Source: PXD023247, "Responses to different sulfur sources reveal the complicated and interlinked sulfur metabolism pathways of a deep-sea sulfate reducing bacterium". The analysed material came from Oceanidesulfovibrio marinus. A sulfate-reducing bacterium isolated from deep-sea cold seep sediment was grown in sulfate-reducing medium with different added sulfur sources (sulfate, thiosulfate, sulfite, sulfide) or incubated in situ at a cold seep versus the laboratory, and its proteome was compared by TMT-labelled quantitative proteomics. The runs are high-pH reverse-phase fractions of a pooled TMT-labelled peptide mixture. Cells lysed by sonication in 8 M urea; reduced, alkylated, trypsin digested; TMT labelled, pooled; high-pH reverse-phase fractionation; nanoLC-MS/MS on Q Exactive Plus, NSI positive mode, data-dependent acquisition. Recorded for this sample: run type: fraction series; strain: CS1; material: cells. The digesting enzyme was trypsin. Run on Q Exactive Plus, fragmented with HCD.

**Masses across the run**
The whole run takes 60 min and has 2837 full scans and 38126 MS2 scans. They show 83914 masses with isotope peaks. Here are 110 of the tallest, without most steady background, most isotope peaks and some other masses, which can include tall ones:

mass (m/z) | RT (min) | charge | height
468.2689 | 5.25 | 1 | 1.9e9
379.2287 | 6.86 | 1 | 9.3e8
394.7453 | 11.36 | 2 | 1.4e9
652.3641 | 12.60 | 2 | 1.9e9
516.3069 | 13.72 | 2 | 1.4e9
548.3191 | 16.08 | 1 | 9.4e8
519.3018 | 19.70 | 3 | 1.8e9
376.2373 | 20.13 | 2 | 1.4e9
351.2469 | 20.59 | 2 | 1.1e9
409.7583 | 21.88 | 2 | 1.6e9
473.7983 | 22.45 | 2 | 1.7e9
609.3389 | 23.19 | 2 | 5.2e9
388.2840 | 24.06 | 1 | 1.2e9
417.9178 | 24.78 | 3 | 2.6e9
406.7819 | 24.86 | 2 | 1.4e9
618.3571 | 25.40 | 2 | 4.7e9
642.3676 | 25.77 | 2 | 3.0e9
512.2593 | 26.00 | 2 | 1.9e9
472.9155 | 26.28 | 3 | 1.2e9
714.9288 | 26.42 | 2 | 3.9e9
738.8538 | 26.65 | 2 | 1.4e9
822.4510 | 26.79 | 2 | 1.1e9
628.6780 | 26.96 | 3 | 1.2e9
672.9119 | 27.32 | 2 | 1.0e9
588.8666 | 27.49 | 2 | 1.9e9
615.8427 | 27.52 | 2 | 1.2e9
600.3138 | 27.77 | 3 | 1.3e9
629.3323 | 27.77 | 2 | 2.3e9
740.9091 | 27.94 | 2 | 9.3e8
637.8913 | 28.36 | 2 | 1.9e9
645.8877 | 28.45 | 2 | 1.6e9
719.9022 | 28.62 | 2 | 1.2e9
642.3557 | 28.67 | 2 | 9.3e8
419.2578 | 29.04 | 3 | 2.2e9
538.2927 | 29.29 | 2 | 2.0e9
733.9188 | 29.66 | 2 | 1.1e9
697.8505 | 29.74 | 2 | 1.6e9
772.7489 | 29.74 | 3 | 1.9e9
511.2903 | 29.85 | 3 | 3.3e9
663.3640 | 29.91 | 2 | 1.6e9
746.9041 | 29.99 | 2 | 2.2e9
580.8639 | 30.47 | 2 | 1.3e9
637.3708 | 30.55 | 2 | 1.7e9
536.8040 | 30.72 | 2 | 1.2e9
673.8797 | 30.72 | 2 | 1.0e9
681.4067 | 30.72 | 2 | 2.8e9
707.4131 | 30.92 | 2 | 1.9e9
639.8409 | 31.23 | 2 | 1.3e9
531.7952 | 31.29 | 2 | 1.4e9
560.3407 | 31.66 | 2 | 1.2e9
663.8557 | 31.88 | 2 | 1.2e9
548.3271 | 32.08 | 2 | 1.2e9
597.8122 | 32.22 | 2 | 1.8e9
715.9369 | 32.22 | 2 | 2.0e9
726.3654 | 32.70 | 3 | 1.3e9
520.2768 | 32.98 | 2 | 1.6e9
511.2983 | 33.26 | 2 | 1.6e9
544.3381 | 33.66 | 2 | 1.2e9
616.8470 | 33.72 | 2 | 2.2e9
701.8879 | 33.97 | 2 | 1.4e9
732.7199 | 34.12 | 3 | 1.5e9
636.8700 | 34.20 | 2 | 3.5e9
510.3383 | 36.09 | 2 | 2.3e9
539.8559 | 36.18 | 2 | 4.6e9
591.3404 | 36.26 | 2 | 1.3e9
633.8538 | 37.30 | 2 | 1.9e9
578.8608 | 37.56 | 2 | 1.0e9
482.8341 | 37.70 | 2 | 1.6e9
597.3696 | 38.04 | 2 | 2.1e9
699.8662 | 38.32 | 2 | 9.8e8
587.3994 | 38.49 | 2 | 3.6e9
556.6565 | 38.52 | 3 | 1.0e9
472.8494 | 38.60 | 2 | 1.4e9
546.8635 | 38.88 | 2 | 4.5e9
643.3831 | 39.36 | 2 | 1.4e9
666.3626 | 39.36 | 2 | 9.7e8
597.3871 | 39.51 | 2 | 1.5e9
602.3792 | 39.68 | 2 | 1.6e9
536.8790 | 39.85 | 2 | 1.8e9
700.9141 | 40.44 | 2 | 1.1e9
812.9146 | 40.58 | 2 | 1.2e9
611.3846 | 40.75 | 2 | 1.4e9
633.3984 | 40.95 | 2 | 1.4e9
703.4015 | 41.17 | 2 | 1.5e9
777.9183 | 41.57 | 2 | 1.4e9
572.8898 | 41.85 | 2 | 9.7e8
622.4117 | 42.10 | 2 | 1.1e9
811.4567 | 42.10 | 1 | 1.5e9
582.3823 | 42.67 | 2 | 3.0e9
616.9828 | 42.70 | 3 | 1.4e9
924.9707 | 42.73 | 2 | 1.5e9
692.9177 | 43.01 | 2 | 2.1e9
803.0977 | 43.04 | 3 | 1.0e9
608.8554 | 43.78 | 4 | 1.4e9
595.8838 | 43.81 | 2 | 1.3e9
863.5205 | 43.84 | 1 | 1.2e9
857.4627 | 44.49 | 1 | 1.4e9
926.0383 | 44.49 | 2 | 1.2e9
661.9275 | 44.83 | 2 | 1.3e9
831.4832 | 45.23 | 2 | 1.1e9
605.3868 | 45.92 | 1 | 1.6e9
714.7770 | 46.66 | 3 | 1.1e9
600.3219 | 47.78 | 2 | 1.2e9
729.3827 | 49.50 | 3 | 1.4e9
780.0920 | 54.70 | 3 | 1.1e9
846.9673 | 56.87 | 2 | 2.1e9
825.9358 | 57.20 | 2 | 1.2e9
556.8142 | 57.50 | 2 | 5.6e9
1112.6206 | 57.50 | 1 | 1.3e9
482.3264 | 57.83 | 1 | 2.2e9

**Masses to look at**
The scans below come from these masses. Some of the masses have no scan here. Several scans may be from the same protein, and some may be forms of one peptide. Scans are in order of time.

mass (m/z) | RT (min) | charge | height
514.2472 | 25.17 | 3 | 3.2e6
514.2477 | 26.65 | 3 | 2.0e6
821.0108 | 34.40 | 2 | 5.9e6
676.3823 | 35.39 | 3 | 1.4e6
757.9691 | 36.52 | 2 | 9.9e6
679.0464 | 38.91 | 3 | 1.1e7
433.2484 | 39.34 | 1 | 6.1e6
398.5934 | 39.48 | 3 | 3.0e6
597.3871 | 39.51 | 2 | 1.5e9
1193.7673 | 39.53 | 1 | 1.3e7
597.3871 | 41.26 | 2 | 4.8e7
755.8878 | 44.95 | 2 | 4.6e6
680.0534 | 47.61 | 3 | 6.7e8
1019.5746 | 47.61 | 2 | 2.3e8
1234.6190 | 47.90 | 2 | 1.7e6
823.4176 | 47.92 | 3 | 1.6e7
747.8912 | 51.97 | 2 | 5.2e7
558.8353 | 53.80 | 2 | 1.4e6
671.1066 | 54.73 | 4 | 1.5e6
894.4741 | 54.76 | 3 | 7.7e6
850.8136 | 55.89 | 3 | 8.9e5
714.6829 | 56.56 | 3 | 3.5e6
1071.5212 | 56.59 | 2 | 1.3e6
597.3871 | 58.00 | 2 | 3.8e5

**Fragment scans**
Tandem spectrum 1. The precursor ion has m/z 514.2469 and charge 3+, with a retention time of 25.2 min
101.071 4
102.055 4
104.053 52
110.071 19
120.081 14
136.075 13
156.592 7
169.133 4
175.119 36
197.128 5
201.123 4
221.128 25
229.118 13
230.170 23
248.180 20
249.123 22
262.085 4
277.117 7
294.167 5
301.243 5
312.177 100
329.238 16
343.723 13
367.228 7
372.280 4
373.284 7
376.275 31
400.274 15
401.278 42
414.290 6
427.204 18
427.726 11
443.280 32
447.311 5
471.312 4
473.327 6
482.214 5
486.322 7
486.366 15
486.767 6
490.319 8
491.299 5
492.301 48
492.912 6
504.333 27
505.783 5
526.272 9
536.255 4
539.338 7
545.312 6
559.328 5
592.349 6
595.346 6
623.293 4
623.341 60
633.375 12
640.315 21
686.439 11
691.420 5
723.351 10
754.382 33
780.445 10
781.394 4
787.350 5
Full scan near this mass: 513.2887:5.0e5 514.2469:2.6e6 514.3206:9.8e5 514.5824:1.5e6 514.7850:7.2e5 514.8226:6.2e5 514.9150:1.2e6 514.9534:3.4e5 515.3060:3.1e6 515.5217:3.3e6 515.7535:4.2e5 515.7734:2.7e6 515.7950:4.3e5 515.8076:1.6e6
Possible sequences:
  (+229.16)-VYMMM(+15.99)NVDHR, 99%
From: Thiamine-binding protein (DQK91_14970, A0A6P1ZE65)
Peak identities: 104.053 = immonium M | 110.071 = immonium H | 136.075 = immonium Y | 156.592 = y2++ | 175.119 = y1+ | 230.170 = intact tag | 262.085 = int M(+15.99)N | 294.167 = y2-H2O+ | 301.243 = a1+ | 312.177 = y2+ | 329.238 = b1+ | 427.204 = y3+ | 492.301 = b2+ | 492.912 = precursor-CH4SO+++ | 526.272 = y4+ | 595.346 = a3+ | 623.293 = y5-NH3+ | 623.341 = b3+ | 640.315 = y5+ | 723.351 = y6-CH4SO+ | 754.382 = b4+ | 787.350 = y6+

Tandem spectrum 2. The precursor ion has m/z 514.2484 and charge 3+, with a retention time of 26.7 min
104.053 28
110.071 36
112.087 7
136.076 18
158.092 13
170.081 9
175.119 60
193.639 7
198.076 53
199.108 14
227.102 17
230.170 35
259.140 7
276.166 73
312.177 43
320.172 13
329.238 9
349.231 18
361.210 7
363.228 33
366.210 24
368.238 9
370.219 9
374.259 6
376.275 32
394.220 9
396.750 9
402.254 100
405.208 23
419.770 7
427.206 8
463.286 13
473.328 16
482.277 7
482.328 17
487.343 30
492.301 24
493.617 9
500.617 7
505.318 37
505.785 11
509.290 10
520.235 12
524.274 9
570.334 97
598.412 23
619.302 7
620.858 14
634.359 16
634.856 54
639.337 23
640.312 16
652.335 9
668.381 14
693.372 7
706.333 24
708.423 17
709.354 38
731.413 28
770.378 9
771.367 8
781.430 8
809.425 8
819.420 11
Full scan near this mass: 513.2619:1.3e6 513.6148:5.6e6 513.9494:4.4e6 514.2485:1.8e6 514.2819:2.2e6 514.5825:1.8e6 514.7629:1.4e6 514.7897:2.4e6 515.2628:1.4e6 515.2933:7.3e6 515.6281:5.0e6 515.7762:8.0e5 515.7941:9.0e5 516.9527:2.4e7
The same precursor as scan 1, but 2 min later. A modification may sit on another residue here, which would move the fragments between the two sites. Recurring here: that scan's b1+, b2+, y1+, y2+, y3+ and y5+.
Possible sequences:
  (+229.16)-VYM(+15.99)MMNVDHR, 98%
From: Thiamine-binding protein (DQK91_14970, A0A6P1ZE65)
Peak identities: 104.053 = immonium M | 110.071 = immonium H | 112.087 = immonium R-NH3 | 136.076 = immonium Y | 158.092 = y1-NH3+ | 175.119 = y1+ | 230.170 = intact tag | 312.177 = y2+ | 329.238 = b1+ | 427.206 = y3+ | 492.301 = b2+ | 639.337 = b3+ | 640.312 = y5+ | 770.378 = b4+
Likely also present: (+229.16)-MYQGVPEEK(+229.16) [z=3] - 376.275 = y1+ | 505.318 = y2+ | 524.274 = b2+ | 634.359 = y3+ | 652.335 = b3+ | 709.354 = b4+ | 731.413 = y4+

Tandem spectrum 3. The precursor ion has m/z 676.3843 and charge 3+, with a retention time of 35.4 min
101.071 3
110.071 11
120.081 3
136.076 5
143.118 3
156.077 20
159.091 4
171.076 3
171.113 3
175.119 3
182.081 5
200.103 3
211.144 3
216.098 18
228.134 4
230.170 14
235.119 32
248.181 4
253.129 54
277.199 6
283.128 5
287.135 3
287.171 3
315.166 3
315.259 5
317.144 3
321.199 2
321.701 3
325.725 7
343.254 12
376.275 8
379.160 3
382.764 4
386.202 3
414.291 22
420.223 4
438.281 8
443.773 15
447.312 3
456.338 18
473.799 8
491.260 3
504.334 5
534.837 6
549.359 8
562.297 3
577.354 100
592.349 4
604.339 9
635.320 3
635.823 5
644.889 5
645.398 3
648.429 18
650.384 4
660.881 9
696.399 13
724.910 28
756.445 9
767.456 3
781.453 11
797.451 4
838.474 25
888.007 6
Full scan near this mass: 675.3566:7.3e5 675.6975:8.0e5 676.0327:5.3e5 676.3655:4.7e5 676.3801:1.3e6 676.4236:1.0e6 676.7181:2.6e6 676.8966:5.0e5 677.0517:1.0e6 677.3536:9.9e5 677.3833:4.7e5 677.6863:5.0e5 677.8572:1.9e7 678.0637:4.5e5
Possible sequences:
  (+229.16)-SK(+229.16)PDGYTIAGINVPH, 99%
From: Tripartite tricarboxylate transporter substrate binding protein (DQK91_02530, A0A6P1ZLY3)
Peak identities: 110.071 = immonium H | 136.076 = immonium Y | 156.077 = y1+ | 230.170 = intact tag | 235.119 = y2-H2O+ | 253.129 = y2+ | 443.773 = b4++ | 562.297 = y5-NH3+ | 604.339 = b7++ | 660.881 = b8++ | 696.399 = b9++ | 724.910 = b10++ | 781.453 = b11++ | 838.474 = b12++ | 888.007 = b13++

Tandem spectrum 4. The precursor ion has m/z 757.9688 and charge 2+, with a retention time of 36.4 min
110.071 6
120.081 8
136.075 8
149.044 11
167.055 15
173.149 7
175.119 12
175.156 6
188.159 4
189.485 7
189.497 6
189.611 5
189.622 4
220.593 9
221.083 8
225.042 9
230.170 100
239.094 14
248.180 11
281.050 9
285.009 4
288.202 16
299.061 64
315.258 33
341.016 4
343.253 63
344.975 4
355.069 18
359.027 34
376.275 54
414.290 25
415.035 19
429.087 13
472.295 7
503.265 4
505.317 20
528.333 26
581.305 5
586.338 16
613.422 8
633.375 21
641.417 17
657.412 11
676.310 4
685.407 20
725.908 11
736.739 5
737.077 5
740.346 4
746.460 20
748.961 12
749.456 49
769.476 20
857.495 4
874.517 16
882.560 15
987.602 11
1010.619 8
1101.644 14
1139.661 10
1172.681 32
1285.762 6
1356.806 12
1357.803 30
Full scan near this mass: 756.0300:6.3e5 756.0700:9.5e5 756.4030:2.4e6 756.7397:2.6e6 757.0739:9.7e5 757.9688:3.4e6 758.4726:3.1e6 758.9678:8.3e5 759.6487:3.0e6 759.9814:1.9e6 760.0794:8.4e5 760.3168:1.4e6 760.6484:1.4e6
Possible sequences:
  (+229.16)-IANLQLQEK(+229.16), 99%
From: Tripartite tricarboxylate transporter substrate binding protein (DQK91_02530, A0A6P1ZLY3)
Peak identities: 230.170 = intact tag | 315.258 = a1+ | 343.253 = b1+ | 376.275 = y1+ | 414.290 = b2+ | 505.317 = y2+ | 528.333 = b3+ | 613.422 = a4+ | 633.375 = y3+ | 641.417 = b4+ | 746.460 = y4+ | 748.961 = precursor-H2O++ | 749.456 = precursor-NH3++ | 769.476 = b5+ | 857.495 = y5-NH3+ | 874.517 = y5+ | 882.560 = b6+ | 987.602 = y6+ | 1010.619 = b7+ | 1101.644 = y7+ | 1139.661 = b8+ | 1172.681 = y8+

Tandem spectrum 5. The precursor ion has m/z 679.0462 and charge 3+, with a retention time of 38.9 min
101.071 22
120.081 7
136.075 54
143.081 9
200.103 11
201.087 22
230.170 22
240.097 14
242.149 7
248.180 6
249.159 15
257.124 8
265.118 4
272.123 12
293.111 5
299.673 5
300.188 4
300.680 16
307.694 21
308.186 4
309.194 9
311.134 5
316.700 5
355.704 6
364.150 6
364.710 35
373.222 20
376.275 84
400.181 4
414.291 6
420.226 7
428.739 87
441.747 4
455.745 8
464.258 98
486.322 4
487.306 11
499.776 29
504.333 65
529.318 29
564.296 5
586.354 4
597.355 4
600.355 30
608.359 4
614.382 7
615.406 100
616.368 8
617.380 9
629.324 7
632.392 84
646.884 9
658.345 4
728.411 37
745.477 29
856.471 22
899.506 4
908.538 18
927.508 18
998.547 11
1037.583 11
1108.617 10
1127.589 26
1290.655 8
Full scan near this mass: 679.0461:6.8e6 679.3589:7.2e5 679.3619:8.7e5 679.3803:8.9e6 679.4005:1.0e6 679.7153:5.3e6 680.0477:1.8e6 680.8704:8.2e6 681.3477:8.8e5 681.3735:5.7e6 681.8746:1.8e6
Possible sequences:
  (+229.16)-ALDAQQAAEYIQQK(+229.16), 99%
From: Tripartite tricarboxylate transporter substrate binding protein (DQK91_02530, A0A6P1ZLY3)
Peak identities: 101.071 = immonium Q | 136.075 = immonium Y | 143.081 = int AA | 200.103 = int AQ | 201.087 = int AE | 230.170 = intact tag | 242.149 = int IQ | 257.124 = int QQ | 265.118 = int EY-CO | 272.123 = int AAE | 293.111 = int EY | 308.186 = y3-NH3++ | 316.700 = y3++ | 364.150 = int AEY | 376.275 = y1+ | 400.181 = int QAAE | 414.291 = b2+ | 486.322 = y2-H2O+ | 487.306 = y2-NH3+ | 504.333 = y2+ | 529.318 = b3+ | 600.355 = b4+ | 614.382 = y3-H2O+ | 632.392 = y3+ | 728.411 = b5+ | 745.477 = y4+ | 856.471 = b6+ | 908.538 = y5+ | 927.508 = b7+ | 998.547 = b8+ | 1037.583 = y6+ | 1108.617 = y7+ | 1127.589 = b9+ | 1290.655 = b10+

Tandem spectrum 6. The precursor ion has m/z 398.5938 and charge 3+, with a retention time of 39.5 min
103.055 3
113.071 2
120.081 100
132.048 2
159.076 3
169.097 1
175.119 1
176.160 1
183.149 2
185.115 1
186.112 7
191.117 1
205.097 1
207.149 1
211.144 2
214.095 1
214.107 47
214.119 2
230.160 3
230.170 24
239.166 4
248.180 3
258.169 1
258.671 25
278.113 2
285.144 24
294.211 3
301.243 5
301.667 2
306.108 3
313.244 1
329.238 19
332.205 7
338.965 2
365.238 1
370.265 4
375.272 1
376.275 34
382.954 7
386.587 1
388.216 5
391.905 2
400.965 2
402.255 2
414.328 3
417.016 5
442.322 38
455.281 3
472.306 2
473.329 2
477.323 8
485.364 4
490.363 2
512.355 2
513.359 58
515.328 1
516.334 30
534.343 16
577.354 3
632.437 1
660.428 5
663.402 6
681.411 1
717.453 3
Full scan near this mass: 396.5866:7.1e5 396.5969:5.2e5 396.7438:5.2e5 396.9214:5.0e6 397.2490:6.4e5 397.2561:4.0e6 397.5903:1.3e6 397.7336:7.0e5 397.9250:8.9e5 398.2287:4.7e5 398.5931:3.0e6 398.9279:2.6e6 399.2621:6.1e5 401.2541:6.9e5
Possible sequences:
  (+229.16)-VLAFGTK(+229.16), 99%
From: Tripartite tricarboxylate transporter substrate binding protein (DQK91_02530, A0A6P1ZLY3)
Peak identities: 120.081 = immonium F | 159.076 = int GT | 205.097 = int FG | 230.160 = y2-H2O++ | 230.170 = intact tag | 239.166 = y2++ | 258.671 = y3-H2O++ | 301.243 = a1+ | 329.238 = b1+ | 332.205 = y4-H2O++ | 376.275 = y1+ | 414.328 = a2+ | 442.322 = b2+ | 477.323 = y2+ | 485.364 = a3+ | 513.359 = b3+ | 516.334 = y3-H2O+ | 534.343 = y3+ | 632.437 = a4+ | 660.428 = b4+ | 663.402 = y4-H2O+ | 681.411 = y4+ | 717.453 = b5+

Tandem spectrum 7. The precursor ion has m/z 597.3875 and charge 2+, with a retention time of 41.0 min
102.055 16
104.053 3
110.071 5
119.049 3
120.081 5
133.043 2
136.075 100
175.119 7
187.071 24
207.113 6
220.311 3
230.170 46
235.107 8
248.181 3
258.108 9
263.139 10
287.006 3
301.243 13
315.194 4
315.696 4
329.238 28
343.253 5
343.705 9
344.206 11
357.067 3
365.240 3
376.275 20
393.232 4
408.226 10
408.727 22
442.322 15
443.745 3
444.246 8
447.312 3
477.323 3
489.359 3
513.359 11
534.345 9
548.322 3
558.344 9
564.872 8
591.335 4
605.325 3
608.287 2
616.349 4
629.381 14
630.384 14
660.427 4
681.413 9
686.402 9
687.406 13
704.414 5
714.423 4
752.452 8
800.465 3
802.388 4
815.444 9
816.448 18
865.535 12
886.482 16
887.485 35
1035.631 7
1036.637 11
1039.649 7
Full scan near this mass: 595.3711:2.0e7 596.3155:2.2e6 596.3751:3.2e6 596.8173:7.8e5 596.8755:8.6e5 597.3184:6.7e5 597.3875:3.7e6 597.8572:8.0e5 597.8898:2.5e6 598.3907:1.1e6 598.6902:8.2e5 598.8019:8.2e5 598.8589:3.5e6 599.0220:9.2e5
The same neutral mass as scan 6, in a different charge state. The peaks in common include that scan's b1+, b2+, b3+, b4+, y1+, y2+, y3+ and y4+.
Possible sequences:
  (+229.16)-VLAFGTK(+229.16), 99%
From: Tripartite tricarboxylate transporter substrate binding protein (DQK91_02530, A0A6P1ZLY3)
Peak identities: 120.081 = immonium F | 230.170 = intact tag | 301.243 = a1+ | 329.238 = b1+ | 376.275 = y1+ | 442.322 = b2+ | 477.323 = y2+ | 513.359 = b3+ | 534.345 = y3+ | 660.427 = b4+ | 681.413 = y4+ | 752.452 = y5+ | 865.535 = y6+

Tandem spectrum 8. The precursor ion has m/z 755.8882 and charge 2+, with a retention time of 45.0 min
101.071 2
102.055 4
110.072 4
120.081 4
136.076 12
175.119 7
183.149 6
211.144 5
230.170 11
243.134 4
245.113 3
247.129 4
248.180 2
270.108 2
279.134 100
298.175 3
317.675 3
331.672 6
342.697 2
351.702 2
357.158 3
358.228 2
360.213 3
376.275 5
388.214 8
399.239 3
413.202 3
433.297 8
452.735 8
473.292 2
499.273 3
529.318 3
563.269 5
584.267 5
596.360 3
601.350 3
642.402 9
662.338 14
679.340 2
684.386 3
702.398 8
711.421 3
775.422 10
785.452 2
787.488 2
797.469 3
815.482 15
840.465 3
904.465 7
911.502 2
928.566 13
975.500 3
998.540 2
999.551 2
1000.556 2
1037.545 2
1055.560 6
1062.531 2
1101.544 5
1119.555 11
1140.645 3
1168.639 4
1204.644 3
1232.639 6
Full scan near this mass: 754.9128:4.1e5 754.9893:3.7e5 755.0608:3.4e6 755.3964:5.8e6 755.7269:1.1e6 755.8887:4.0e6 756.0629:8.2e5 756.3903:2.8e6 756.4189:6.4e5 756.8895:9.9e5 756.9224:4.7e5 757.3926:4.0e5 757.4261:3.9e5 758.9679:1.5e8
Possible sequences:
  (+229.16)-AM(+15.99)DVIEASGLPY, 99%
From: Thiamine-binding protein (DQK91_14970, A0A6P1ZE65)
Peak identities: 102.055 = immonium E | 136.076 = immonium Y | 183.149 = int LP-CO | 211.144 = int LP | 230.170 = intact tag | 243.134 = int IE | 279.134 = y2+ | 499.273 = b3-CH4SO+ | 563.269 = b3+ | 662.338 = b4+ | 711.421 = b5-CH4SO+ | 775.422 = b5+ | 840.465 = b6-CH4SO+ | 904.465 = b6+ | 911.502 = b7-CH4SO+ | 975.500 = b7+ | 998.540 = b8-CH4SO+ | 999.551 = b8-CH4SO+ M+1 | 1000.556 = b8-CH4SO+ M+2 | 1055.560 = b9-CH4SO+ | 1062.531 = b8+ | 1101.544 = b9-H2O+ | 1119.555 = b9+ | 1168.639 = b10-CH4SO+ | 1204.644 = a10+ | 1232.639 = b10+

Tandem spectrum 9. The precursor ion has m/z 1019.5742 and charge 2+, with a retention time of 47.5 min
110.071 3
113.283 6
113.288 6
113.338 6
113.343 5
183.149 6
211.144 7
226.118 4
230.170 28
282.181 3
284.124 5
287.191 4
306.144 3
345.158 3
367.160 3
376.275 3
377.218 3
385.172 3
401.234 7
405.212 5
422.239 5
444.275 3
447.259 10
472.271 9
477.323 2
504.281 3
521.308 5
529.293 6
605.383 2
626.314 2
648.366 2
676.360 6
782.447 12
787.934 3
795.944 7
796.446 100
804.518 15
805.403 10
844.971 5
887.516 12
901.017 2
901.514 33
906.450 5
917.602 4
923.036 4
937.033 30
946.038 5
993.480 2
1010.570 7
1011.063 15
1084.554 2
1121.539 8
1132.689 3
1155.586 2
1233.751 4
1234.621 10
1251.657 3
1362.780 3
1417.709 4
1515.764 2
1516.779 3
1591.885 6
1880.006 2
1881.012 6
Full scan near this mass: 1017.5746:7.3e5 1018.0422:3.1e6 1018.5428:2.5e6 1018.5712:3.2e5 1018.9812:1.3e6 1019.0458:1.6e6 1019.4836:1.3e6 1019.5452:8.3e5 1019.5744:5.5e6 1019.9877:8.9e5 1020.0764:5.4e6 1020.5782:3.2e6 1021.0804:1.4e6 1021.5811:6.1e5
Possible sequences:
  (+229.16)-GNAGFETSQIK(+229.16)PIAF, 99%
From: Tripartite tricarboxylate transporter substrate binding protein (DQK91_02530, A0A6P1ZLY3)
Peak identities: 183.149 = int PI-CO | 211.144 = int PI | 230.170 = intact tag | 282.181 = int PIA | 287.191 = b1+ | 401.234 = b2+ | 444.275 = a3+ | 447.259 = y4+ | 472.271 = b3+ | 529.293 = b4+ | 648.366 = a5+ | 676.360 = b5+ | 787.934 = b11-NH3++ | 796.446 = b11++ | 804.518 = y5+ | 805.403 = b6+ | 844.971 = b12++ | 901.514 = b13++ | 906.450 = b7+ | 917.602 = y6+ | 937.033 = b14++ | 993.480 = b8+ | 1010.570 = precursor-H2O++ | 1011.063 = precursor-NH3++ | 1121.539 = b9+ | 1132.689 = y8+ | 1234.621 = b10+ | 1362.780 = y10+ | 1591.885 = b11+

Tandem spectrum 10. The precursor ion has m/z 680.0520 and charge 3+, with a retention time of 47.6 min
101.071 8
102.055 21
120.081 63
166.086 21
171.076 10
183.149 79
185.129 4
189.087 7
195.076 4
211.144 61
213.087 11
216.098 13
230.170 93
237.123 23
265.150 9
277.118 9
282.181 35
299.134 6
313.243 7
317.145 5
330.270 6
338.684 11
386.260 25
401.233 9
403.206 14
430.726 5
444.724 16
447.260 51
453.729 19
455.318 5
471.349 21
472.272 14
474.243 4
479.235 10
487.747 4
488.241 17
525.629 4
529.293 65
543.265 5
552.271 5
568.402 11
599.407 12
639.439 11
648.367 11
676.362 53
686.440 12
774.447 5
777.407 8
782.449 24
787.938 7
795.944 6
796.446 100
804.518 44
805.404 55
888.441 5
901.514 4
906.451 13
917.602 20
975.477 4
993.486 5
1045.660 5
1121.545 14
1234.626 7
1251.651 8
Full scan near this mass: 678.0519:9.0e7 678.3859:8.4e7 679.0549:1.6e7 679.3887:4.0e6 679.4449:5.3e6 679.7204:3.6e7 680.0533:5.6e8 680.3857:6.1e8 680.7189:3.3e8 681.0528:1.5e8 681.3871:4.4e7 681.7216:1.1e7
The same neutral mass as scan 9, at another charge and at about the same time. Shared peaks include scan 9's b8+, b9+, b10+, b11++, b13++, y4+, y5+ and y6+.
Possible sequences:
  (+229.16)-GNAGFETSQIK(+229.16)PIAF, 99%
From: Tripartite tricarboxylate transporter substrate binding protein (DQK91_02530, A0A6P1ZLY3)
Peak identities: 101.071 = immonium Q | 102.055 = immonium E | 120.081 = immonium F | 166.086 = y1+ | 171.076 = int TS-H2O | 183.149 = int PI-CO | 185.129 = int IA | 189.087 = int TS | 211.144 = int PI | 216.098 = int SQ | 230.170 = intact tag | 237.123 = y2+ | 277.118 = int FE | 282.181 = int PIA | 299.134 = int TSQ-H2O | 317.145 = int TSQ | 401.233 = b2+ | 447.260 = y4+ | 455.318 = int K(+229.16)P | 471.349 = int IK(+229.16) | 472.272 = b3+ | 529.293 = b4+ | 568.402 = int IK(+229.16)P | 599.407 = int QIK(+229.16) | 639.439 = int K(+229.16)PIA | 648.367 = a5+ | 676.362 = b5+ | 686.440 = int SQIK(+229.16) | 777.407 = a6+ | 787.938 = b11-NH3++ | 796.446 = b11++ | 804.518 = y5+ | 805.404 = b6+ | 888.441 = b7-H2O+ | 901.514 = b13++ | 906.451 = b7+ | 917.602 = y6+ | 975.477 = b8-H2O+ | 993.486 = b8+ | 1045.660 = y7+ | 1121.545 = b9+ | 1234.626 = b10+

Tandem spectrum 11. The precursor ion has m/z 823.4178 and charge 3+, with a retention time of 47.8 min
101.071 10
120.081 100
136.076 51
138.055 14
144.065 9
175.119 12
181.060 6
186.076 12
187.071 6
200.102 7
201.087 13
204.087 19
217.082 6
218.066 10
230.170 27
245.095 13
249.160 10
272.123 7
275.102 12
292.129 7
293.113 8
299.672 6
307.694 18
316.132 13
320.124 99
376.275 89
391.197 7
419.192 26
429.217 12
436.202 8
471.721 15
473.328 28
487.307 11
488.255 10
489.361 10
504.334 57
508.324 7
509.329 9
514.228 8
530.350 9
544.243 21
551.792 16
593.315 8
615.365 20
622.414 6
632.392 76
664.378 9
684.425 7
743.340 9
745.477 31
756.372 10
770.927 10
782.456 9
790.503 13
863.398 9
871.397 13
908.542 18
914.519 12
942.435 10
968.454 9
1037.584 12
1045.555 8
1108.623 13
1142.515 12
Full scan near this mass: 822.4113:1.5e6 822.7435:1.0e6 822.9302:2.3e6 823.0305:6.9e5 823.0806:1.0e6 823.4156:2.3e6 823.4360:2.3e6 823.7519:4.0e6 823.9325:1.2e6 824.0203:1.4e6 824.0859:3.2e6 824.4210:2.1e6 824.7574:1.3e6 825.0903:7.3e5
Relative to scan 5, this peptide measures about 433.11 Da heavier. The peaks in common include scan 5's y1+, y2+, y3+, y4+, y5+, y6+ and y7+.
Possible sequences:
  DGFVPM(+15.99)ALDAQQAAEYIQQK(+229.16), 85%
  DGFVP(+15.99)MALDAQQAAEYIQQK(+229.16), 5%
Same sequence; the site is what is uncertain.
From: Tripartite tricarboxylate transporter substrate binding protein (DQK91_02530, A0A6P1ZLY3)
Peak identities (top candidate): 101.071 = immonium Q | 120.081 = immonium F | 136.076 = immonium Y | 187.071 = int DA | 200.102 = int AQ | 201.087 = int AE | 230.170 = intact tag | 245.095 = int PM(+15.99) | 272.123 = int AAE | 275.102 = int EY-H2O | 292.129 = a3+ | 293.113 = int EY | 316.132 = int PM(+15.99)A | 320.124 = b3+ | 376.275 = y1+ | 391.197 = a4+ | 419.192 = b4+ | 429.217 = int PM(+15.99)AL | 487.307 = y2-NH3+ | 504.334 = y2+ | 544.243 = int PM(+15.99)ALD | 615.365 = y3-NH3+ | 632.392 = y3+ | 745.477 = y4+ | 908.542 = y5+ | 1037.584 = y6+ | 1108.623 = y7+

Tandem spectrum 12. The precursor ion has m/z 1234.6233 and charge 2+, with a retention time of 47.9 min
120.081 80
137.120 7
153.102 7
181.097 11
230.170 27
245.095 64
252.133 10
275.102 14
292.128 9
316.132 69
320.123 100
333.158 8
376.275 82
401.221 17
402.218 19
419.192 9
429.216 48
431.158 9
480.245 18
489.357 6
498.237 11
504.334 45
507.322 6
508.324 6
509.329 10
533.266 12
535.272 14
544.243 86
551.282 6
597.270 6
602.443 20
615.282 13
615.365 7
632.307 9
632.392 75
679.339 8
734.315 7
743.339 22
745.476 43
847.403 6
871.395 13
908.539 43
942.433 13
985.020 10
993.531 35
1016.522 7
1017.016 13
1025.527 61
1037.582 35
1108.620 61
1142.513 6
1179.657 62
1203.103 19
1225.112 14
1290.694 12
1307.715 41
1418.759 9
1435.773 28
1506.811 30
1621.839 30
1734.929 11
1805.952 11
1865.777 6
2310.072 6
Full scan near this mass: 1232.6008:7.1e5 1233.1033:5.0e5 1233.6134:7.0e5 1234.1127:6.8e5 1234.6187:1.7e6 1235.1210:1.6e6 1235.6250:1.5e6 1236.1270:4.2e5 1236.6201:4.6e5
The same neutral mass as scan 11, in a different charge state and at about the same time. Recurring here: scan 11's b4+, y1+, y2+, y3+, y4+, y5+, y6+ and y7+.
Possible sequences:
  DGFVPM(+15.99)ALDAQQAAEYIQQK(+229.16), 98%
From: Tripartite tricarboxylate transporter substrate binding protein (DQK91_02530, A0A6P1ZLY3)
Peak identities: 120.081 = immonium F | 230.170 = intact tag | 245.095 = int PM(+15.99) | 292.128 = a3+ | 316.132 = int PM(+15.99)A | 320.123 = b3+ | 376.275 = y1+ | 401.221 = int GFVP | 419.192 = b4+ | 429.216 = int PM(+15.99)AL | 498.237 = b5-H2O+ | 504.334 = y2+ | 544.243 = int PM(+15.99)ALD | 615.282 = int PM(+15.99)ALDA | 615.365 = y3-NH3+ | 632.392 = y3+ | 734.315 = b7+ | 745.476 = y4+ | 847.403 = b8+ | 908.539 = y5+ | 993.531 = y16-CH4SO++ | 1016.522 = y16-H2O++ | 1017.016 = y16-NH3++ | 1025.527 = y16++ | 1037.582 = y6+ | 1108.620 = y7+ | 1179.657 = y8+ | 1290.694 = y9-NH3+ | 1307.715 = y9+ | 1418.759 = y10-NH3+ | 1435.773 = y10+ | 1506.811 = y11+ | 1621.839 = y12+ | 1734.929 = y13+ | 1805.952 = y14+

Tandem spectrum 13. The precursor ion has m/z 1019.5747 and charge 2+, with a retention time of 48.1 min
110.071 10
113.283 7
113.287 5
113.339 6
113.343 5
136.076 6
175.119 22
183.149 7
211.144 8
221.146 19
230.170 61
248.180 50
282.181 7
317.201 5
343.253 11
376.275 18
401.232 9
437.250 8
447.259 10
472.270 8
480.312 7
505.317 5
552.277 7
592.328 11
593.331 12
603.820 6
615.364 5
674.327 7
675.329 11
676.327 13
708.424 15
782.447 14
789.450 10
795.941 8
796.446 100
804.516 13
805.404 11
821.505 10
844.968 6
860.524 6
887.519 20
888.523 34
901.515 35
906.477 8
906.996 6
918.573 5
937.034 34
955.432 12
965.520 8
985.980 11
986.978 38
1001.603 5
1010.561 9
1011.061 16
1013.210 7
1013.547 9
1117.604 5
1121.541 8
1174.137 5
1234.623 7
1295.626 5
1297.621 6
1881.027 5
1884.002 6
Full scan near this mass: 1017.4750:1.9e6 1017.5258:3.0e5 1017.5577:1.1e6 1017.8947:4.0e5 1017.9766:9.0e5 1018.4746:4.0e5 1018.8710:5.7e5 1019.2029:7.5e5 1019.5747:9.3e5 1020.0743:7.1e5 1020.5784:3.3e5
Same neutral mass as scan 10, at another charge. Shared peaks include scan 10's b3+, b6+, b9+, b10+, b11++, b13++, y4+ and y5+.
Possible sequences:
  (+229.16)-GNAGFETSQIK(+229.16)PIAF, 99%
From: Tripartite tricarboxylate transporter substrate binding protein (DQK91_02530, A0A6P1ZLY3)
Peak identities: 230.170 = intact tag | 282.181 = int PIA | 401.232 = b2+ | 447.259 = y4+ | 472.270 = b3+ | 796.446 = b11++ | 804.516 = y5+ | 805.404 = b6+ | 844.968 = b12++ | 901.515 = b13++ | 937.034 = b14++ | 1010.561 = precursor-H2O++ | 1011.061 = precursor-NH3++ | 1121.541 = b9+ | 1234.623 = b10+

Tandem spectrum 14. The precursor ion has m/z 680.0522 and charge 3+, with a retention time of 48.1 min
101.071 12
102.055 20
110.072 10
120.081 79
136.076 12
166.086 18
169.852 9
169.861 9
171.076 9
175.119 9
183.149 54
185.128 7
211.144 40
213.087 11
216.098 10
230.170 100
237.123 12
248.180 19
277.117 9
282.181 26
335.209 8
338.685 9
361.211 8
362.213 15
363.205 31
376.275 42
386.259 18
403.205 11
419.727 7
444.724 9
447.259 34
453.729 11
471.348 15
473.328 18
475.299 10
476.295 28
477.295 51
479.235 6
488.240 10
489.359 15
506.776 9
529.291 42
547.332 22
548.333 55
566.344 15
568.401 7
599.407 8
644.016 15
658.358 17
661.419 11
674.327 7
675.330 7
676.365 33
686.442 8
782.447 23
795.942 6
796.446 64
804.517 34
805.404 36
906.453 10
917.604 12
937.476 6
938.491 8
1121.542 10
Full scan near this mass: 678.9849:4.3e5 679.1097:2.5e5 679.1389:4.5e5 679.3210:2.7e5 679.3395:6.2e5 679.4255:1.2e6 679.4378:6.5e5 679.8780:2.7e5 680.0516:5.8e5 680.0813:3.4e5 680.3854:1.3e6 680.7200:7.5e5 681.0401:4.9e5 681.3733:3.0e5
The same neutral mass as scan 13, in a different charge state and at about the same time. Shared peaks include scan 13's b6+, b9+, b11++, y4+ and y5+.
Possible sequences:
  (+229.16)-GNAGFETSQIK(+229.16)PIAF, 99%
From: Tripartite tricarboxylate transporter substrate binding protein (DQK91_02530, A0A6P1ZLY3)
Peak identities: 101.071 = immonium Q | 102.055 = immonium E | 120.081 = immonium F | 166.086 = y1+ | 230.170 = intact tag | 237.123 = y2+ | 282.181 = int PIA | 447.259 = y4+ | 529.291 = b4+ | 568.401 = int IK(+229.16)P | 599.407 = int QIK(+229.16) | 676.365 = b5+ | 686.442 = int SQIK(+229.16) | 796.446 = b11++ | 804.517 = y5+ | 805.404 = b6+ | 906.453 = b7+ | 917.604 = y6+ | 1121.542 = b9+

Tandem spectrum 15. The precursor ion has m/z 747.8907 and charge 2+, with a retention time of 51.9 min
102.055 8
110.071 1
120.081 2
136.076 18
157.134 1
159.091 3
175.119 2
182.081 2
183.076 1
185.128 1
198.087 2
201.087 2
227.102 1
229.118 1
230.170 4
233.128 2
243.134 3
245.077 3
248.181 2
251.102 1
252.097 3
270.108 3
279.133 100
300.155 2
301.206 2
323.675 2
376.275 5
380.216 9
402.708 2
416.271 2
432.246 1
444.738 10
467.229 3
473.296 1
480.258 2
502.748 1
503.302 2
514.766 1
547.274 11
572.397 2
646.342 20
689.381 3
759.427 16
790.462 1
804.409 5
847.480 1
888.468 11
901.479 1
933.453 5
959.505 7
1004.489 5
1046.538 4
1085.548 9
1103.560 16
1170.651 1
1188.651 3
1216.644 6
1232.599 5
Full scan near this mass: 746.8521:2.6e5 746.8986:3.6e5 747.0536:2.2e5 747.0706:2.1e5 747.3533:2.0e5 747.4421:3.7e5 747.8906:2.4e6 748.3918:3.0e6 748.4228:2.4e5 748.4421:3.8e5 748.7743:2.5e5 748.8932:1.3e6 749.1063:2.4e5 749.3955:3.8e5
Relative to scan 8, this peptide measures about 15.99 Da lighter. The peaks in common include scan 8's y2+. Shifted by that mass: scan 8's b3+ to 547.274, b4+ to 646.342, b5+ to 759.427, b6+ to 888.468, b7+ to 959.505.
Possible sequences:
  (+229.16)-AMDVIEASGLPY, 99%
From: Thiamine-binding protein (DQK91_14970, A0A6P1ZE65)
Peak identities: 102.055 = immonium E | 136.076 = immonium Y | 182.081 = y1+ | 183.076 = int EA-H2O | 201.087 = int EA | 230.170 = intact tag | 243.134 = int IE | 279.133 = y2+ | 301.206 = b1+ | 432.246 = b2+ | 547.274 = b3+ | 646.342 = b4+ | 759.427 = b5+ | 888.468 = b6+ | 959.505 = b7+ | 1046.538 = b8+ | 1085.548 = b9-H2O+ | 1103.560 = b9+ | 1188.651 = a10+ | 1216.644 = b10+

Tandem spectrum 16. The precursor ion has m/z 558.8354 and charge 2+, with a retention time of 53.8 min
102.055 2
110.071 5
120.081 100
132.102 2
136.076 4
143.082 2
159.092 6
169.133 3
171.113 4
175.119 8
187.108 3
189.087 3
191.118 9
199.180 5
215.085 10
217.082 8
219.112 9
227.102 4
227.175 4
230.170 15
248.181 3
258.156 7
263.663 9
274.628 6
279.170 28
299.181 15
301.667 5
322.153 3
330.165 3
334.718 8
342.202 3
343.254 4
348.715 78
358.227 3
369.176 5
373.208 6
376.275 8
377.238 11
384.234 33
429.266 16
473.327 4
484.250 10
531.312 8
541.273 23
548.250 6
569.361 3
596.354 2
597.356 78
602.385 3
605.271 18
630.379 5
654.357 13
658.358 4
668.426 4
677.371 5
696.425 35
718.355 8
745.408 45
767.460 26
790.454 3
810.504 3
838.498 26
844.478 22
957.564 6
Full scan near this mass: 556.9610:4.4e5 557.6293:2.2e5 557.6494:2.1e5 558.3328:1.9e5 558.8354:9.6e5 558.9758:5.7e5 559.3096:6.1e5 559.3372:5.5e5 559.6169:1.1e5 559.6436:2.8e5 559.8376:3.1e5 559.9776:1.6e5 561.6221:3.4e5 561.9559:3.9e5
Possible sequences:
  (+229.16)-GAAPAVAAFL, 99%
From: Tripartite tricarboxylate transporter substrate binding protein (DQK91_02530, A0A6P1ZLY3)
Peak identities: 120.081 = immonium F | 132.102 = y1+ | 230.170 = intact tag | 279.170 = y2+ | 358.227 = b2+ | 429.266 = b3+ | 569.361 = a5+ | 597.356 = b5+ | 668.426 = a6+ | 696.425 = b6+ | 767.460 = b7+ | 810.504 = a8+ | 838.498 = b8+

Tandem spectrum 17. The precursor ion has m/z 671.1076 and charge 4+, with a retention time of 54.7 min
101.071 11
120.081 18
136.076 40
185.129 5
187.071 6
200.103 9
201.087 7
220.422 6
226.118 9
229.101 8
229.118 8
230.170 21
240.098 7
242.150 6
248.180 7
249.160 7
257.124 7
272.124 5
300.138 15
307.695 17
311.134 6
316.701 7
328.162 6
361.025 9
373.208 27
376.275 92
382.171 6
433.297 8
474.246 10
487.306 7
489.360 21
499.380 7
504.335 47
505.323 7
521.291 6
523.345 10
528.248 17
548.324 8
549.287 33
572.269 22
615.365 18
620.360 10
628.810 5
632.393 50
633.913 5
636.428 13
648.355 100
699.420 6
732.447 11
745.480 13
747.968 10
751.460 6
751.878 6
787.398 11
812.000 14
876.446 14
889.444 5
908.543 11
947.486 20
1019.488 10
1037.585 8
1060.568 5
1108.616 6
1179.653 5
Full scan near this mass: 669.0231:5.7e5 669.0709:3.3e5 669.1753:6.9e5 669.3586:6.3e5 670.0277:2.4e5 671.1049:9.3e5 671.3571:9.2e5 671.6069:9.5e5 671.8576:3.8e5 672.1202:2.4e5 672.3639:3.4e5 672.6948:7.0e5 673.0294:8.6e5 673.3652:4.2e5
Relative to scan 12, this peptide measures about 213.17 Da heavier. Shared peaks include scan 12's y1+, y2+, y3+, y4+, y5+, y6+, y7+ and y8+. Shifted by that mass: that scan's b7+ to 947.486, b8+ to 1060.568.
Possible sequences:
  (+229.16)-DGFVPMALDAQQAAEYIQQK(+229.16), 99%
From: Tripartite tricarboxylate transporter substrate binding protein (DQK91_02530, A0A6P1ZLY3)
Peak identities: 101.071 = immonium Q | 120.081 = immonium F | 136.076 = immonium Y | 185.129 = int AL | 187.071 = int DA | 200.103 = int AQ | 201.087 = int AE | 229.101 = int PM | 229.118 = int LD | 230.170 = intact tag | 242.150 = int IQ | 257.124 = int QQ | 272.124 = int AAE | 300.138 = int PMA | 316.701 = y3++ | 328.162 = int AQQ | 376.275 = y1+ | 487.306 = y2-NH3+ | 504.335 = y2+ | 521.291 = a3+ | 528.248 = int PMALD | 549.287 = b3+ | 615.365 = y3-NH3+ | 620.360 = a4+ | 632.393 = y3+ | 648.355 = b4+ | 745.480 = y4+ | 876.446 = b6+ | 908.543 = y5+ | 947.486 = b7+ | 1037.585 = y6+ | 1060.568 = b8+ | 1108.616 = y7+ | 1179.653 = y8+

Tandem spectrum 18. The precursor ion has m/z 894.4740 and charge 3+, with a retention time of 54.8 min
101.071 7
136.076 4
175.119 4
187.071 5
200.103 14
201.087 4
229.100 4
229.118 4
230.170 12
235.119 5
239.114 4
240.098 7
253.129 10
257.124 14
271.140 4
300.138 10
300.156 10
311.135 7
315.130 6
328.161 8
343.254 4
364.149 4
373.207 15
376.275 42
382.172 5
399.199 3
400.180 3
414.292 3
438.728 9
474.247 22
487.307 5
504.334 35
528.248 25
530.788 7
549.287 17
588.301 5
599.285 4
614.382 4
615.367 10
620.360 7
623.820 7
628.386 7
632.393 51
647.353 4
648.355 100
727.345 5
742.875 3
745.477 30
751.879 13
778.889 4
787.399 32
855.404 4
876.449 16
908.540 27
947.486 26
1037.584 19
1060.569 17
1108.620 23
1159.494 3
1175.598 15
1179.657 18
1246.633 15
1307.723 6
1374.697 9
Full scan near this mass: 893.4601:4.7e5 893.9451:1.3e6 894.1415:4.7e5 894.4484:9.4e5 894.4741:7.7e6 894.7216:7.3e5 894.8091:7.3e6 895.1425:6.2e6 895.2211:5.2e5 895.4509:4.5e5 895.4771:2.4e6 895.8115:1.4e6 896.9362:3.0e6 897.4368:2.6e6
Same neutral mass as scan 17, in a different charge state and at about the same time. The peaks in common include that scan's y1+, y2+, y3+, y4+, y5+, y6+, y7+ and y8+.
Possible sequences:
  (+229.16)-DGFVPMALDAQQAAEYIQQK(+229.16), 99%
From: Tripartite tricarboxylate transporter substrate binding protein (DQK91_02530, A0A6P1ZLY3)
Peak identities: 101.071 = immonium Q | 136.076 = immonium Y | 187.071 = int DA | 200.103 = int AQ | 201.087 = int AE | 229.100 = int PM | 229.118 = int LD | 230.170 = intact tag | 257.124 = int QQ | 271.140 = int QAA | 300.138 = int PMA | 300.156 = int ALD | 315.130 = int DAQ | 328.161 = int AQQ | 364.149 = int AEY | 376.275 = y1+ | 399.199 = int AQQA | 400.180 = int QAAE | 487.307 = y2-NH3+ | 504.334 = y2+ | 528.248 = int PMALD | 549.287 = b3+ | 599.285 = int PMALDA | 614.382 = y3-H2O+ | 615.367 = y3-NH3+ | 620.360 = a4+ | 632.393 = y3+ | 648.355 = b4+ | 745.477 = y4+ | 876.449 = b6+ | 908.540 = y5+ | 947.486 = b7+ | 1037.584 = y6+ | 1060.569 = b8+ | 1108.620 = y7+ | 1175.598 = b9+ | 1179.657 = y8+ | 1246.633 = b10+ | 1307.723 = y9+ | 1374.697 = b11+

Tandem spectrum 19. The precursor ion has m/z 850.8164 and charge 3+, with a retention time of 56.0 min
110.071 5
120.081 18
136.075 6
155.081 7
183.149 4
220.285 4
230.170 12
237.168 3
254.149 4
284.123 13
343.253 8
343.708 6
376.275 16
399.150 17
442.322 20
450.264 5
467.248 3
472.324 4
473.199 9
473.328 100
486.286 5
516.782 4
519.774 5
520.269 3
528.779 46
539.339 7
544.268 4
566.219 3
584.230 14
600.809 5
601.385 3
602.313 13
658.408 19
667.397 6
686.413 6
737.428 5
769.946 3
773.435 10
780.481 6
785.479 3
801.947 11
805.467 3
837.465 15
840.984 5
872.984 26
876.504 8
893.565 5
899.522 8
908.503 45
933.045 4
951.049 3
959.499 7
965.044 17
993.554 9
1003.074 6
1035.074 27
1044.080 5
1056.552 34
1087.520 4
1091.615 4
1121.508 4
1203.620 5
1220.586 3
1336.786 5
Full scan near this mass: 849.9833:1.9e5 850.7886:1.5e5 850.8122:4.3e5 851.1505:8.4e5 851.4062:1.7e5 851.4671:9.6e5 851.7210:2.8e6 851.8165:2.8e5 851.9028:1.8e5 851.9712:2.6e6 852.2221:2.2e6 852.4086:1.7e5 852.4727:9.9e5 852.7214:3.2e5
Possible sequences:
  (+229.16)-QQPM(+15.99)LEDILGTSVIIQYK(+229.16), 90%
From: Tripartite tricarboxylate transporter substrate binding protein (DQK91_02530, A0A6P1ZLY3)
Peak identities: 136.075 = immonium Y | 230.170 = intact tag | 376.275 = y1+ | 486.286 = b2+ | 539.339 = y2+ | 667.397 = y3+ | 780.481 = y4+ | 893.565 = y5+ | 908.503 = b6-CH4SO+ | 1087.520 = b7+

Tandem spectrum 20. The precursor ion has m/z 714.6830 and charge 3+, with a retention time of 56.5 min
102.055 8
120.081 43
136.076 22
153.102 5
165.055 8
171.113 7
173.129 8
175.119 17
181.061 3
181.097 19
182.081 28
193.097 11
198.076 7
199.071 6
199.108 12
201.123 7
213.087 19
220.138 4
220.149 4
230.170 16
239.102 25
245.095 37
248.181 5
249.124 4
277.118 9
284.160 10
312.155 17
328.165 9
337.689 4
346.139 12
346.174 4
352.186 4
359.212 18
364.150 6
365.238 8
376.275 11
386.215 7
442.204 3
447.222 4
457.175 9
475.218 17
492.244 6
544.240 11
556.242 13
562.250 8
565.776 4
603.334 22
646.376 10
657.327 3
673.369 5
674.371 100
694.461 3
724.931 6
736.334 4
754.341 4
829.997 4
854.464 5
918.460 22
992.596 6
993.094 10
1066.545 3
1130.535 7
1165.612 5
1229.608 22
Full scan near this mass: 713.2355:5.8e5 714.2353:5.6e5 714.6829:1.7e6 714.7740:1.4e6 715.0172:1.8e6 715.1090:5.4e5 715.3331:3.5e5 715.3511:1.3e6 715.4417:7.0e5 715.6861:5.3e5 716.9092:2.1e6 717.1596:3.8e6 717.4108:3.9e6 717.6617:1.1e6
Possible sequences:
  (+229.16)-EPFAPM(+15.99)PDVPTFESLGY, 99%
From: Tripartite tricarboxylate transporter substrate binding protein (DQK91_02530, A0A6P1ZLY3)
Peak identities: 102.055 = immonium E | 120.081 = immonium F | 136.076 = immonium Y | 171.113 = int LG | 173.129 = int SL-CO | 181.097 = int PT-H2O | 182.081 = y1+ | 199.108 = int PT | 201.123 = int SL | 213.087 = int PD | 230.170 = intact tag | 239.102 = y2+ | 245.095 = int PM(+15.99) | 249.124 = int TF | 277.118 = int FE | 312.155 = int PDV | 328.165 = int PTF-H2O | 346.139 = int FES-H2O | 346.174 = int PTF | 352.186 = y3+ | 359.212 = b1+ | 364.150 = int FES | 457.175 = int PM(+15.99)PD | 475.218 = int PTFE | 556.242 = int PM(+15.99)PDV | 562.250 = int PTFES | 603.334 = b3+ | 646.376 = a4+ | 657.327 = int PDVPTF | 674.371 = b4+ | 854.464 = b6-CH4SO+ | 918.460 = b6+ | 1066.545 = b8-CH4SO+ | 1130.535 = b8+ | 1165.612 = b9-CH4SO+ | 1229.608 = b9+

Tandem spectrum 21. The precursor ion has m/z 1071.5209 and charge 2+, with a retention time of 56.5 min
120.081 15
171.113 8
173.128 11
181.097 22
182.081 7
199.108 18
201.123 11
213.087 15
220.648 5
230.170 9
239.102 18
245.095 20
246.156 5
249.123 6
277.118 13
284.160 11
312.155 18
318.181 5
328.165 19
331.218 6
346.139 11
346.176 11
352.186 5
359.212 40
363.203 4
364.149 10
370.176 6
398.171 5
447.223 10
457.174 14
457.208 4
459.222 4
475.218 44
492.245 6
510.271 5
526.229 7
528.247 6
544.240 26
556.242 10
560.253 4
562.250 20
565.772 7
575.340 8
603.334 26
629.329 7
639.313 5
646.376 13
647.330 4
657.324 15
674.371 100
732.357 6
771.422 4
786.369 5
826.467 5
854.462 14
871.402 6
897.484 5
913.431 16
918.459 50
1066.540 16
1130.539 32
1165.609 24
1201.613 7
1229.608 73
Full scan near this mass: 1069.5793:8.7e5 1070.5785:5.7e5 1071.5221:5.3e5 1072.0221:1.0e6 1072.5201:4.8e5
The same neutral mass as scan 20, at another charge and at about the same time. Recurring here: that scan's b3+, b4+, b6+, b8+, b9+, y1+, y2+ and y3+.
Possible sequences:
  (+229.16)-EPFAPM(+15.99)PDVPTFESLGY, 99%
From: Tripartite tricarboxylate transporter substrate binding protein (DQK91_02530, A0A6P1ZLY3)
Peak identities: 120.081 = immonium F | 171.113 = int LG | 173.128 = int SL-CO | 181.097 = int PT-H2O | 182.081 = y1+ | 199.108 = int PT | 201.123 = int SL | 213.087 = int PD | 230.170 = intact tag | 239.102 = y2+ | 245.095 = int PM(+15.99) | 249.123 = int TF | 277.118 = int FE | 312.155 = int PDV | 328.165 = int PTF-H2O | 331.218 = a1+ | 346.139 = int FES-H2O | 346.176 = int PTF | 352.186 = y3+ | 359.212 = b1+ | 364.149 = int FES | 457.174 = int PM(+15.99)PD | 475.218 = int PTFE | 556.242 = int PM(+15.99)PDV | 560.253 = int PFAPM(+15.99) | 562.250 = int PTFES | 575.340 = a3+ | 603.334 = b3+ | 646.376 = a4+ | 657.324 = int PDVPTF | 674.371 = b4+ | 771.422 = b5+ | 854.462 = b6-CH4SO+ | 913.431 = y8+ | 918.459 = b6+ | 1066.540 = b8-CH4SO+ | 1130.539 = b8+ | 1165.609 = b9-CH4SO+ | 1201.613 = a9+ | 1229.608 = b9+

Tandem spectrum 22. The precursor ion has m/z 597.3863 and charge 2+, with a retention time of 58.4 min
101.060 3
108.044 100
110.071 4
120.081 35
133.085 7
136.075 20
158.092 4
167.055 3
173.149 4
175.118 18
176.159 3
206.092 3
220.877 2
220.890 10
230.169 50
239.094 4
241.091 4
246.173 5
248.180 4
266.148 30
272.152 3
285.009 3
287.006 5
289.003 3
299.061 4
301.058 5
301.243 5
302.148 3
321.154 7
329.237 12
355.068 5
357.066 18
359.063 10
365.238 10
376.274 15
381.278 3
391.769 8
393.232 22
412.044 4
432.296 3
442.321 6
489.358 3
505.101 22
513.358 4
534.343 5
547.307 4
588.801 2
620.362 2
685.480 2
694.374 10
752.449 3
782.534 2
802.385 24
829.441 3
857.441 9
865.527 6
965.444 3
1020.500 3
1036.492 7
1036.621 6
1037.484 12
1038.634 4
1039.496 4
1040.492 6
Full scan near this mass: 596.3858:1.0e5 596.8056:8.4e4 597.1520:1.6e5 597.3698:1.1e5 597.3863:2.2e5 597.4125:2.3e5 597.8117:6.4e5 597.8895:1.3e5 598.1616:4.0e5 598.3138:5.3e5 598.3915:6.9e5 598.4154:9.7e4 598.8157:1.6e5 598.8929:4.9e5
Same neutral mass as scan 6, at another charge, but 19 min later. The peaks in common include scan 6's b1+, b2+, b3+, y1+ and y3+.
Possible sequences:
  (+229.16)-VLAFGTK(+229.16), 90%
From: Tripartite tricarboxylate transporter substrate binding protein (DQK91_02530, A0A6P1ZLY3)
Peak identities: 120.081 = immonium F | 230.169 = intact tag | 301.243 = a1+ | 329.237 = b1+ | 376.274 = y1+ | 442.321 = b2+ | 513.358 = b3+ | 534.343 = y3+ | 752.449 = y5+ | 865.527 = y6+
Likely also present: (+229.16)-YPGFYYR [z=2] - 175.118 = y1+ | 547.307 = b3+ | 694.374 = b4+ | 802.385 = y6+ | 857.441 = b5+ | 1020.500 = b6+

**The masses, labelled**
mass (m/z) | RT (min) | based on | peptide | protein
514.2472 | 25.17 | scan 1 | (+229.16)-VYMMM(+15.99)NVDHR | Thiamine-binding protein (A0A6P1ZE65)
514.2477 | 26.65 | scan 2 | (+229.16)-VYM(+15.99)MMNVDHR | Thiamine-binding protein (A0A6P1ZE65)
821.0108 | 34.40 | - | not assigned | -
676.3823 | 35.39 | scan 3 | (+229.16)-SK(+229.16)PDGYTIAGINVPH | Tripartite tricarboxylate transporter substrate binding protein (A0A6P1ZLY3)
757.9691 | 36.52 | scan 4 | (+229.16)-IANLQLQEK(+229.16) | Tripartite tricarboxylate transporter substrate binding protein (A0A6P1ZLY3)
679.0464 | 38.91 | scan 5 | (+229.16)-ALDAQQAAEYIQQK(+229.16) | Tripartite tricarboxylate transporter substrate binding protein (A0A6P1ZLY3)
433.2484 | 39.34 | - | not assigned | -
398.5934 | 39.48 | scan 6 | (+229.16)-VLAFGTK(+229.16) | Tripartite tricarboxylate transporter substrate binding protein (A0A6P1ZLY3)
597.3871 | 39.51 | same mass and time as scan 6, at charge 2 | (+229.16)-VLAFGTK(+229.16) | Tripartite tricarboxylate transporter substrate binding protein (A0A6P1ZLY3)
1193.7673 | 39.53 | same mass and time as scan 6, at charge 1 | (+229.16)-VLAFGTK(+229.16) | Tripartite tricarboxylate transporter substrate binding protein (A0A6P1ZLY3)
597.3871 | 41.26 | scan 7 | (+229.16)-VLAFGTK(+229.16) | Tripartite tricarboxylate transporter substrate binding protein (A0A6P1ZLY3)
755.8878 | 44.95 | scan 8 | (+229.16)-AM(+15.99)DVIEASGLPY | Thiamine-binding protein (A0A6P1ZE65)
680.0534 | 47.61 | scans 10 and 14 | (+229.16)-GNAGFETSQIK(+229.16)PIAF | Tripartite tricarboxylate transporter substrate binding protein (A0A6P1ZLY3)
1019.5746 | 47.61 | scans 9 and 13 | (+229.16)-GNAGFETSQIK(+229.16)PIAF | Tripartite tricarboxylate transporter substrate binding protein (A0A6P1ZLY3)
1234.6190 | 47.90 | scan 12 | DGFVPM(+15.99)ALDAQQAAEYIQQK(+229.16) | Tripartite tricarboxylate transporter substrate binding protein (A0A6P1ZLY3)
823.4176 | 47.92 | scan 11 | DGFVPM(+15.99)ALDAQQAAEYIQQK(+229.16) (site uncertain) | Tripartite tricarboxylate transporter substrate binding protein (A0A6P1ZLY3)
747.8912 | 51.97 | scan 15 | (+229.16)-AMDVIEASGLPY | Thiamine-binding protein (A0A6P1ZE65)
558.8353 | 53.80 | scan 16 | (+229.16)-GAAPAVAAFL | Tripartite tricarboxylate transporter substrate binding protein (A0A6P1ZLY3)
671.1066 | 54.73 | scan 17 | (+229.16)-DGFVPMALDAQQAAEYIQQK(+229.16) | Tripartite tricarboxylate transporter substrate binding protein (A0A6P1ZLY3)
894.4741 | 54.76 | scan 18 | (+229.16)-DGFVPMALDAQQAAEYIQQK(+229.16) | Tripartite tricarboxylate transporter substrate binding protein (A0A6P1ZLY3)
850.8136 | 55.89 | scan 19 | (+229.16)-QQPM(+15.99)LEDILGTSVIIQYK(+229.16) | Tripartite tricarboxylate transporter substrate binding protein (A0A6P1ZLY3)
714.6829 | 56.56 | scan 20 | (+229.16)-EPFAPM(+15.99)PDVPTFESLGY | Tripartite tricarboxylate transporter substrate binding protein (A0A6P1ZLY3)
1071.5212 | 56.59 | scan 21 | (+229.16)-EPFAPM(+15.99)PDVPTFESLGY | Tripartite tricarboxylate transporter substrate binding protein (A0A6P1ZLY3)
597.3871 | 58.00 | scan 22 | (+229.16)-VLAFGTK(+229.16) | Tripartite tricarboxylate transporter substrate binding protein (A0A6P1ZLY3)

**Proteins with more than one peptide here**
- Scans 1, 2, 8 and 15: 2 peptides of Thiamine-binding protein (DQK91_14970, A0A6P1ZE65). These scans cover residues 25-36 and 71-80 of its 103 residues.
- Scans 3, 4, 5, 6, 7, 9, 10, 11, 12, 13, 14, 16, 17, 18, 19, 20, 21 and 22: 9 peptides of Tripartite tricarboxylate transporter substrate binding protein (DQK91_02530, A0A6P1ZLY3). These scans cover residues 50-67, 82-96, 105-119, 165-173, 185-194, 217-240 and 284-303 of its 316 residues.